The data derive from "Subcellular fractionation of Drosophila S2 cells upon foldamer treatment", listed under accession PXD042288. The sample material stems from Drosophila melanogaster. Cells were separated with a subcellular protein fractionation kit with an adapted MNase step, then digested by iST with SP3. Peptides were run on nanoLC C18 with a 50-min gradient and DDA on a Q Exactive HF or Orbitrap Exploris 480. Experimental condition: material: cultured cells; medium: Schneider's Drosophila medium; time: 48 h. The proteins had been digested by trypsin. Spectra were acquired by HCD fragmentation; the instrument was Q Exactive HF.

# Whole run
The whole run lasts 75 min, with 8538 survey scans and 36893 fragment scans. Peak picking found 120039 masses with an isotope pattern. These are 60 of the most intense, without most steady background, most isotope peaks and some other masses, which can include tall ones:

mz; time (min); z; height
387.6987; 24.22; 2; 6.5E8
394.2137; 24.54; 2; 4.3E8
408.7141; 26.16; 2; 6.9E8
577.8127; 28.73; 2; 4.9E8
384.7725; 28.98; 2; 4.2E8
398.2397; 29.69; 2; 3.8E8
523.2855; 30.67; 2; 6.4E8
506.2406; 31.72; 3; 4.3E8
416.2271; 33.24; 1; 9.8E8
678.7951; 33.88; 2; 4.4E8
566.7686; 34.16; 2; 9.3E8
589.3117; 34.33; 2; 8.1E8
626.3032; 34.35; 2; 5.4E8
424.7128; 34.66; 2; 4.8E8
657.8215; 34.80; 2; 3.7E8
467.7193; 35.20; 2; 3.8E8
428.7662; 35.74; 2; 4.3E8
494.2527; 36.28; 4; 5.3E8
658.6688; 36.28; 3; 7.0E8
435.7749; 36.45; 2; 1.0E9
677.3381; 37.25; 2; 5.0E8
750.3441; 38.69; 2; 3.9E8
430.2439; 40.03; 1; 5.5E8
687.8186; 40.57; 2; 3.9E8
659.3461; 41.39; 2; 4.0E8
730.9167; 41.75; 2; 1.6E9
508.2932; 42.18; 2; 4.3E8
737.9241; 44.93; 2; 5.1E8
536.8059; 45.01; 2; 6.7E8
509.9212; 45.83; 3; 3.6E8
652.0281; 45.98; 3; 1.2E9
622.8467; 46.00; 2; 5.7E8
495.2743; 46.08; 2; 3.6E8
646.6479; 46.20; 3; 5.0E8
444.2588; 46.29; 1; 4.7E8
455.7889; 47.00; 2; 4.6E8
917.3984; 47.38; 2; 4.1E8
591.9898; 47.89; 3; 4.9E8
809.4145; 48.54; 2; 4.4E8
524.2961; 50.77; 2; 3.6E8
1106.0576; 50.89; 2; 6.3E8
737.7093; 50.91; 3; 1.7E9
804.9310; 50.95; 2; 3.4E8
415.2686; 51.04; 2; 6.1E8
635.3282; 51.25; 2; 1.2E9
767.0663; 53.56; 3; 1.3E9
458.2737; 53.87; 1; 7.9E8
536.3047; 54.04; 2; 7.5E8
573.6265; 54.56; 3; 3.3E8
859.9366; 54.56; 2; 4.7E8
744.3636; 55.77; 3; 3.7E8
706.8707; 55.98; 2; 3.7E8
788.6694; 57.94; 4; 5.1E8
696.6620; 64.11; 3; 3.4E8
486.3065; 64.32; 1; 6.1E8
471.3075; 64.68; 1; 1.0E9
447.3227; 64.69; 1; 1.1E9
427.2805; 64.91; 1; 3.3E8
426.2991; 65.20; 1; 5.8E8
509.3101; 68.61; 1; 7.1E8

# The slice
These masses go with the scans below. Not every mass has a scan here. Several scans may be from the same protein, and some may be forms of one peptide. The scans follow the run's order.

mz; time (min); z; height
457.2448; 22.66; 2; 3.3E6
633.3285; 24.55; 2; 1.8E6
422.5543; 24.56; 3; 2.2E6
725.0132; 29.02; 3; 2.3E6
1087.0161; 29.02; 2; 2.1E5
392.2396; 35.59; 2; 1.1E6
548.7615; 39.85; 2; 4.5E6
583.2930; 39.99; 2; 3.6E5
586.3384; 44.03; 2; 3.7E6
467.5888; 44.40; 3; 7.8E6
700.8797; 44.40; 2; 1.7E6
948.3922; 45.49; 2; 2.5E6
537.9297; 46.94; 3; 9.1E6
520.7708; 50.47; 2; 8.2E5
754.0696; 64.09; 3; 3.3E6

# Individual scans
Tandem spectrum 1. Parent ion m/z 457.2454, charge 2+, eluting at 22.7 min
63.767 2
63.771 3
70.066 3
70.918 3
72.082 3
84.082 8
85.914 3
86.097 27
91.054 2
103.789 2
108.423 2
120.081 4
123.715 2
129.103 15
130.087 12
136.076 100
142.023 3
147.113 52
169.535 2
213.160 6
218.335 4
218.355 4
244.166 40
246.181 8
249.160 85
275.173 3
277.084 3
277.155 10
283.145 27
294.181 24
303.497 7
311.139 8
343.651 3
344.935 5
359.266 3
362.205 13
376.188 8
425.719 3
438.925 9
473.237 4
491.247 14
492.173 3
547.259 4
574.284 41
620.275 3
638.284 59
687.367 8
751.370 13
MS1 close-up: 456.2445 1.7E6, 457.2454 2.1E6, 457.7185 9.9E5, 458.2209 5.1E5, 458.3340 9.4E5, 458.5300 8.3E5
Annotation: -
Best match: no reliable match
A peptide near this m/z would explain some peaks: YIM(ox)ESGAK [z=2] - y1 147.113, y3 275.173, b2 277.155, y4 362.205, y5 491.247, y6 638.284, y7 751.370

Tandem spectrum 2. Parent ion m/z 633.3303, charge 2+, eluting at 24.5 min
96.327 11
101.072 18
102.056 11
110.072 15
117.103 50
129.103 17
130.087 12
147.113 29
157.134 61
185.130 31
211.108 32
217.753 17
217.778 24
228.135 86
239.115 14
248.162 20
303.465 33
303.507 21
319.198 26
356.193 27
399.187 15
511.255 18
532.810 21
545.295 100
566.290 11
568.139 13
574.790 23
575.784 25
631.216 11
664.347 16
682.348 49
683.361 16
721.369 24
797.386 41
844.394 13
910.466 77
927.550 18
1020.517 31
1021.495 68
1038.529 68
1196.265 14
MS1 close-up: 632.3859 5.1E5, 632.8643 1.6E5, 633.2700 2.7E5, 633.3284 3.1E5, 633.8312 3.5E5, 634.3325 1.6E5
Annotation:
* 147.113 = y1 +K
* 248.162 = y2 +T
* 319.198 = y3 +A
* 545.295 = y5 +PE
* 682.348 = y6 +H
* 797.386 = y7 +D
* 399.187 = y7 2+
* 910.466 = y8 +L
* 1038.529 = y9 +Q
* 228.135 = b2 +VQ
* 356.193 = b3 +Q
* 721.369 = b6 +LDH
* 129.103 = y1-H2O
* 130.087 = y1-NH3
* 664.347 = y6-H2O
* 1020.517 = y9-H2O
* 1021.495 = y9-NH3
* 511.255 = y9-NH3 2+
* 574.790 = y10-H2O 2+
* 211.108 = b2-NH3
* 566.290 = b5-H2O
* 101.072 = immonium Q
* 102.056 = immonium E
* 110.072 = immonium H
Best match: VQQLDHPEATK
Estimated probability: 0.99

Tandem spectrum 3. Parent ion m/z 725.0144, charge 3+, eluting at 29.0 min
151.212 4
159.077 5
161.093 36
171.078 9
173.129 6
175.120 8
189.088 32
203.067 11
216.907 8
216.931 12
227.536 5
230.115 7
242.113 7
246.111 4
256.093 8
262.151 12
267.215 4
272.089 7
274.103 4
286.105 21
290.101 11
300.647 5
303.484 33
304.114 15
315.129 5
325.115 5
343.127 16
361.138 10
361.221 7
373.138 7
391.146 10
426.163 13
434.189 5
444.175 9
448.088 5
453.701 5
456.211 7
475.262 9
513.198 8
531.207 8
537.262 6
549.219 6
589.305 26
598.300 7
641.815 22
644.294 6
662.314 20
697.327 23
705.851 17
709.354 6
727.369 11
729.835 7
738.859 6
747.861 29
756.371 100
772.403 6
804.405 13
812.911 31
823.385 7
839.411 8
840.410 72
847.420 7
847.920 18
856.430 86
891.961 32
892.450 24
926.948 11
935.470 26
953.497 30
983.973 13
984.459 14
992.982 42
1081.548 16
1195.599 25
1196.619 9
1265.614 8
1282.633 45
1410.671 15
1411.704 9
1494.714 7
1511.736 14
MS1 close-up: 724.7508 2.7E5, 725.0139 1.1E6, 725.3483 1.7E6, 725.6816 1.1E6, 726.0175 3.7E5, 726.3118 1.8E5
Annotation:
* 175.120 = y1 +R
* 262.151 = y2 +S
* 361.221 = y3 +V
* 475.262 = y4 +N
* 589.305 = y5 +N
* 840.410 = y7 +NH
* 953.497 = y8 +I
* 1081.548 = y9 +Q
* 1195.599 = y10 +N
* 598.300 = y10 2+
* 1282.633 = y11 +S
* 641.815 = y11 2+
* 1410.671 = y12 +Q
* 705.851 = y12 2+
* 1511.736 = y13 +T
* 756.371 = y13 2+
* 812.911 = y14 2+ +I
* 856.430 = y15 2+ +S
* 891.961 = y16 2+ +A
* 935.470 = y17 2+ +S
* 992.982 = y18 2+ +D
* 189.088 = b2 +TS
* 304.114 = b3 +D
* 391.146 = b4 +S
* 549.219 = b6 +AS
* 823.385 = y7-NH3
* 1265.614 = y11-NH3
* 697.327 = y12-NH3 2+
* 1494.714 = y13-NH3
* 747.861 = y13-NH3 2+
* 804.405 = y14-NH3 2+
* 847.420 = y15-H2O 2+
* 847.920 = y15-NH3 2+
* 926.948 = y17-NH3 2+
* 983.973 = y18-H2O 2+
* 984.459 = y18-NH3 2+
* 171.078 = b2-H2O
* 286.105 = b3-H2O
* 373.138 = b4-H2O
* 444.175 = b5-H2O
* 531.207 = b6-H2O
* 644.294 = b7-H2O
* 161.093 = a2
* 159.077 = internal SA
* 203.067 = internal SD
* 230.115 = internal TQ
* 246.111 = internal SAS
* 256.093 = internal DSA-H2O
* 272.089 = internal SDS-H2O
* 274.103 = internal DSA
* 290.101 = internal SDS
* 361.138 = internal SDSA
Best match: TSDSASITQSNQINHNNVSR
Estimated probability: 0.99

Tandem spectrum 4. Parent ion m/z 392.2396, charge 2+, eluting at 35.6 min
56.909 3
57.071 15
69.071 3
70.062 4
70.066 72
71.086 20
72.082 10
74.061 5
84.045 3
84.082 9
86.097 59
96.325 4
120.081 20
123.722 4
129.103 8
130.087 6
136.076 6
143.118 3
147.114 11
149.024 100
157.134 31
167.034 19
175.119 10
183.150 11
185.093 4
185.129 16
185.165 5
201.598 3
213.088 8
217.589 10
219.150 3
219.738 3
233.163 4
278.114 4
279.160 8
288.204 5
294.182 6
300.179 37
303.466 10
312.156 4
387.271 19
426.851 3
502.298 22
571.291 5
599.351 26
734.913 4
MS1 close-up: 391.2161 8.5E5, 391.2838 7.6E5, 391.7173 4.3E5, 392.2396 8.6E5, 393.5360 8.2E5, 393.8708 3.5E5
Annotation:
* 175.119 = y1 +R
* 288.204 = y2 +L
* 387.271 = y3 +V
* 502.298 = y4 +D
* 599.351 = y5 +P
* 300.179 = y5 2+
* 185.129 = b2 +LA
* 157.134 = a2
* 185.093 = internal PD-CO
* 213.088 = internal PD
* 312.156 = internal PDV
* 70.066 = immonium P
* 72.082 = immonium V
* 86.097 = immonium L/I
Best match: LAPDVLR
Estimated probability: 0.50
Competing matches: IAPDVLR (0.50)

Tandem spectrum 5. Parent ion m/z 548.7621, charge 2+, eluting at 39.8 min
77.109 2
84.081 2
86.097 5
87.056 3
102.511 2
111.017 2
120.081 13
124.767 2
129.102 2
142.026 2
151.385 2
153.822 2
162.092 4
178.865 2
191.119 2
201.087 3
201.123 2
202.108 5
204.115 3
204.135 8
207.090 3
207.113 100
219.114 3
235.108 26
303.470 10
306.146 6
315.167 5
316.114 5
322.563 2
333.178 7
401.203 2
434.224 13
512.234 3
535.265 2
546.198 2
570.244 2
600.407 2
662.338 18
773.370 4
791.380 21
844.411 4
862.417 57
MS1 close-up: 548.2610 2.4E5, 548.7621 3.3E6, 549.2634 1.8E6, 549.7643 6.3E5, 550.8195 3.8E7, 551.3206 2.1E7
Annotation:
* 204.135 = y2 +GK
* 333.178 = y3 +E
* 434.224 = y4 +T
* 662.338 = y6 +DL
* 791.380 = y7 +E
* 862.417 = y8 +A
* 235.108 = b2 +SF
* 306.146 = b3 +A
* 129.102 = y1-H2O
* 315.167 = y3-H2O
* 773.370 = y7-H2O
* 844.411 = y8-H2O
* 207.113 = a2
* 191.119 = internal FA-CO
* 201.087 = internal AE
* 219.114 = internal FA
* 316.114 = internal AED
* 401.203 = internal LTEG
* 84.081 = immonium K-NH3
* 86.097 = immonium L/I
* 120.081 = immonium F
Best match: SFAEDLTEGK
Estimated probability: 0.99

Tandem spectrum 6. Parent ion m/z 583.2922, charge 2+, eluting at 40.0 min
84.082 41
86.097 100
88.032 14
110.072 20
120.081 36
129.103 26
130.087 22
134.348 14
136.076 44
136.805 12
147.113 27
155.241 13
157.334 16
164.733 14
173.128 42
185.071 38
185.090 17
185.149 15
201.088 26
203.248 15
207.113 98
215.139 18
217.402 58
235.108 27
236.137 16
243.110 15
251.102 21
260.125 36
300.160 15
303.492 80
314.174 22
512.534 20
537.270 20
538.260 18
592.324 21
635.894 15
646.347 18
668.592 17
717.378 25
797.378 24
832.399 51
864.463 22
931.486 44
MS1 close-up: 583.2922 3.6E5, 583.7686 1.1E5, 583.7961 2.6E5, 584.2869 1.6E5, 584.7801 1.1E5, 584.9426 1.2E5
Annotation:
* 147.113 = y1 +K
* 717.378 = y6
* 832.399 = y7 +D
* 235.108 = b2 +SF
* 129.103 = y1-H2O
* 130.087 = y1-NH3
* 207.113 = a2
* 314.174 = internal DVV
* 84.082 = immonium K-NH3
* 120.081 = immonium F
Best match: SFVDEQDVVK
Estimated probability: 0.90

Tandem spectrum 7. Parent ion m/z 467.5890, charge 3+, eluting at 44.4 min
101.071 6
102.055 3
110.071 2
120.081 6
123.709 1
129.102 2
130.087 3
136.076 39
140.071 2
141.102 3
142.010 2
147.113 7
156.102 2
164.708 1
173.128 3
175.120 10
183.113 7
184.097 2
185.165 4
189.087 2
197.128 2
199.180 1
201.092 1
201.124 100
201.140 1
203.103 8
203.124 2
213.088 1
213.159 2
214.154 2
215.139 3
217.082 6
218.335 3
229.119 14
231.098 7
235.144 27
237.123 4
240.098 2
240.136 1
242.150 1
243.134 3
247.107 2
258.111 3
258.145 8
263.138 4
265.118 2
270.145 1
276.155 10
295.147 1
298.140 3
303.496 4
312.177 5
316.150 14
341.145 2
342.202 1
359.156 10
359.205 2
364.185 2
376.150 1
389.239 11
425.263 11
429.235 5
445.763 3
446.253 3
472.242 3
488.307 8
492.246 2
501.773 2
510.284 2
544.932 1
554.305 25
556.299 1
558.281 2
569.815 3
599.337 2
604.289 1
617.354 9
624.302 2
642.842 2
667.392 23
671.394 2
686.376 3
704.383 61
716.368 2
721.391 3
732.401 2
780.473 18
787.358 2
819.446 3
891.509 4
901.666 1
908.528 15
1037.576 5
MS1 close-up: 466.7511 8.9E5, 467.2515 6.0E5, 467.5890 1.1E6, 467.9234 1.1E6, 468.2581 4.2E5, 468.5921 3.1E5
Annotation:
* 175.120 = y1 +R
* 312.177 = y2 +H
* 425.263 = y3 +L
* 554.305 = y4 +E
* 667.392 = y5 +L
* 780.473 = y6 +L
* 908.528 = y7 +Q
* 1037.576 = y8 +E
* 569.815 = y9 2+ +T
* 263.138 = b2 +VY
* 364.185 = b3 +T
* 295.147 = y2-NH3
* 891.509 = y7-NH3
* 445.763 = y7-H2O 2+
* 446.253 = y7-NH3 2+
* 510.284 = y8-H2O 2+
* 642.842 = y10-NH3 2+
* 716.368 = b6-H2O
* 235.144 = a2
* 341.145 = internal TEQ-H2O
* 359.156 = internal TEQ
* 472.242 = internal TEQL
* 101.071 = immonium Q
* 102.055 = immonium E
* 110.071 = immonium H
* 136.076 = immonium Y
Best match: VYTEQLLELHR
Estimated probability: 0.99
Likely interfering peptide: DLSEVLEK [z=2] - y1 147.113, b2 229.119, y2 276.155, b3 316.150, y3 389.239, y4 488.307, y5 617.354, y6 704.383

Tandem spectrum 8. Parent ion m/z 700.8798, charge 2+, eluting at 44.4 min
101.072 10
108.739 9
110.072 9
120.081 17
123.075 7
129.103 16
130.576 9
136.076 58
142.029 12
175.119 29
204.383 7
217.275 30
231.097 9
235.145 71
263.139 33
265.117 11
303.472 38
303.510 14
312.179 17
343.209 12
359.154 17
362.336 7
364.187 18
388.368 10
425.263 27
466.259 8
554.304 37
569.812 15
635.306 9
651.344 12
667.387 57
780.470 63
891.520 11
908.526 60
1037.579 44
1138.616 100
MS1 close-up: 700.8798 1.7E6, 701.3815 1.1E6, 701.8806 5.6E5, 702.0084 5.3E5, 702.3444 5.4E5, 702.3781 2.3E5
Same neutral mass as scan 7, in a different charge state and at about the same time. The peaks in common include scan 7's y2, y3, y4, y5, y6, y7, y8 and y9 2+.
Annotation:
* 175.119 = y1 +R
* 312.179 = y2 +H
* 425.263 = y3 +L
* 554.304 = y4 +E
* 667.387 = y5 +L
* 780.470 = y6 +L
* 908.526 = y7 +Q
* 1037.579 = y8 +E
* 1138.616 = y9 +T
* 569.812 = y9 2+
* 651.344 = y10 2+ +Y
* 263.139 = b2 +VY
* 364.187 = b3 +T
* 891.520 = y7-NH3
* 235.145 = a2
* 231.097 = internal TE
* 265.117 = internal YT
* 359.154 = internal TEQ
* 101.072 = immonium Q
* 110.072 = immonium H
* 136.076 = immonium Y
Best match: VYTEQLLELHR
Estimated probability: 0.99

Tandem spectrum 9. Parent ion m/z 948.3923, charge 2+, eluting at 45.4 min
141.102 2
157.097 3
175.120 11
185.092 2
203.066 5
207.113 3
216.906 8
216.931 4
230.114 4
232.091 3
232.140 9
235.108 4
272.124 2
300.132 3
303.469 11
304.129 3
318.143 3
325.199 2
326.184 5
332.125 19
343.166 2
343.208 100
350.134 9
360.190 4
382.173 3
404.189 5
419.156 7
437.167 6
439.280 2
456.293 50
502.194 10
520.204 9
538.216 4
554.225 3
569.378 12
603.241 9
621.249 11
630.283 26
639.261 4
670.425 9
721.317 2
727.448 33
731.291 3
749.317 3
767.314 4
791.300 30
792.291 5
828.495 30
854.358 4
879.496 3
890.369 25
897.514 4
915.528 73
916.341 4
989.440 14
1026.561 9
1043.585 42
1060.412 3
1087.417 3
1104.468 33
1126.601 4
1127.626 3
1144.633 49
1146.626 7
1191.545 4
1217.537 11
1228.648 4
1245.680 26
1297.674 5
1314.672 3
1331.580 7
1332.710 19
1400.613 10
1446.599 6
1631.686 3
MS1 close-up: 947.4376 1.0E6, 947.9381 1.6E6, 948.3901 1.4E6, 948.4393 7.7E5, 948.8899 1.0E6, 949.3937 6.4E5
Annotation: -
Best match: no reliable match

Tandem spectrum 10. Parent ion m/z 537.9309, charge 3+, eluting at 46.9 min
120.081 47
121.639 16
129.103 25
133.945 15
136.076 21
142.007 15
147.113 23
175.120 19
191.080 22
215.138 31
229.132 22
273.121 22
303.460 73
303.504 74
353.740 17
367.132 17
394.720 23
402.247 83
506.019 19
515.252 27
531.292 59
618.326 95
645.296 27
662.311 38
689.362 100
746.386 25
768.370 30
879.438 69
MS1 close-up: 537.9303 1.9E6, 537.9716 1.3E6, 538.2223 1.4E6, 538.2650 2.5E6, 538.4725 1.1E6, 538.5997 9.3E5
Annotation: -
Best match: no reliable match

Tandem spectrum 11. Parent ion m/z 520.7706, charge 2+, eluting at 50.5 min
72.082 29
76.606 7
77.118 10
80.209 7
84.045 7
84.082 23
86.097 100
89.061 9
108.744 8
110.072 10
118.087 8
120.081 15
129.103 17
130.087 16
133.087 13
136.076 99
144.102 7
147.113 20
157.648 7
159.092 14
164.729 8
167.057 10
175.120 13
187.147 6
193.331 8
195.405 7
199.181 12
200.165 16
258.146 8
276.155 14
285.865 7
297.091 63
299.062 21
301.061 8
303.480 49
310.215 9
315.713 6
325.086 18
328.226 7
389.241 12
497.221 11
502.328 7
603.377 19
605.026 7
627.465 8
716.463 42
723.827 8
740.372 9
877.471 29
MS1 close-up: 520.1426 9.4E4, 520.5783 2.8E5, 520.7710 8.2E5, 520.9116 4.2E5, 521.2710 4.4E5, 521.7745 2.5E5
Annotation:
* 147.113 = y1 +K
* 276.155 = y2 +E
* 389.241 = y3 +L
* 502.328 = y4 +L
* 603.377 = y5 +T
* 716.463 = y6 +I
* 877.471 = y7 +C[+58.0055]
* 325.086 = b2 +YC[+58.0055]
* 129.103 = y1-H2O
* 130.087 = y1-NH3
* 258.146 = y2-H2O
* 297.091 = a2
* 310.215 = internal ITL-H2O
* 328.226 = internal ITL
* 84.045 = immonium E-H2O
* 84.082 = immonium K-NH3
* 86.097 = immonium L/I
* 136.076 = immonium Y
Best match: YC[+58.0055]ITLLEK
Estimated probability: 0.90

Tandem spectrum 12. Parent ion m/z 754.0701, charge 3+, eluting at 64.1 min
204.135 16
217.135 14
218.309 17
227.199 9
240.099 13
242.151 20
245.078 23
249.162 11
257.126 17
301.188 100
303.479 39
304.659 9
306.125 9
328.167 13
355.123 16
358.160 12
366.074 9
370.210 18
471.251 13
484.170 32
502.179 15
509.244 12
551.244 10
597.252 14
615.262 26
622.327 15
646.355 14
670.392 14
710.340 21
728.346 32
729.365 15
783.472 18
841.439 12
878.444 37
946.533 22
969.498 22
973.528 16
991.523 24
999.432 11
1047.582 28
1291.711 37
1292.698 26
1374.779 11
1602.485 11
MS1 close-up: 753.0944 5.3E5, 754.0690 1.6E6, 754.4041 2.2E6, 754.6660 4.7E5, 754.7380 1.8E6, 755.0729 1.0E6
Annotation:
* 204.135 = y2 +GK
* 301.188 = y3 +P
* 670.392 = y6 +QQI
* 783.472 = y7 +I
* 946.533 = y8 +Y
* 1047.582 = y9 +T
* 1291.711 = y11 +PF
* 646.355 = y11 2+
* 502.179 = b4
* 615.262 = b5 +I
* 728.346 = b6 +L
* 841.439 = b7 +L
* 969.498 = b8 +Q
* 240.099 = b2-H2O
* 355.123 = b3-H2O
* 484.170 = b4-H2O
* 597.252 = b5-H2O
* 710.340 = b6-H2O
* 242.151 = internal LQ
* 245.078 = internal DE
* 257.126 = internal QQ
* 358.160 = internal DEI
* 370.210 = internal IQQ
* 509.244 = internal PFTY
* 622.327 = internal PFTYI
Best match: EQDEILLQPFTYIQQIPGK
Estimated probability: 0.99

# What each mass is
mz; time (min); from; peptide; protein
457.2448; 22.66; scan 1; unknown; -
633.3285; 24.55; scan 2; VQQLDHPEATK; Geranylgeranyl pyrophosphate synthase (O61539)
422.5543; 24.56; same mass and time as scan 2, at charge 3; VQQLDHPEATK; Geranylgeranyl pyrophosphate synthase (O61539)
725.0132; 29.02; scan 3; TSDSASITQSNQINHNNVSR; Geranylgeranyl pyrophosphate synthase (O61539)
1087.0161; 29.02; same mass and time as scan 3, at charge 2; TSDSASITQSNQINHNNVSR; Geranylgeranyl pyrophosphate synthase (O61539)
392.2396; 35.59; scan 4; LAPDVLR (I or L uncertain); rb-RA
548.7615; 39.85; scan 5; SFAEDLTEGK; Geranylgeranyl pyrophosphate synthase (O61539)
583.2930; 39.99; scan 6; SFVDEQDVVK; rb-RA
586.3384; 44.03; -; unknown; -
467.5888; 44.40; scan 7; VYTEQLLELHR; Geranylgeranyl pyrophosphate synthase (O61539)
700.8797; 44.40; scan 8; VYTEQLLELHR; Geranylgeranyl pyrophosphate synthase (O61539)
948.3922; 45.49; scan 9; unknown; -
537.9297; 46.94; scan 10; unknown; -
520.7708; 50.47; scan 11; YC[+58.0055]ITLLEK; Geranylgeranyl pyrophosphate synthase (O61539)
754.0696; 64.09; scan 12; EQDEILLQPFTYIQQIPGK; Geranylgeranyl pyrophosphate synthase (O61539)

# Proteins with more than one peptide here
- Scans 2, 3, 5, 7, 8, 11 and 12: 6 peptides of Geranylgeranyl pyrophosphate synthase (qm, O61539). These scans cover residues 19-37, 115-136, 215-224, 258-265 and 308-327 of its 338 residues.
- Scans 4 and 6: 2 peptides of AP-3 complex subunit beta (rb-RA, A0A0C5K8A6). These scans cover residues 549-555 and 560-569 of its 1178 residues.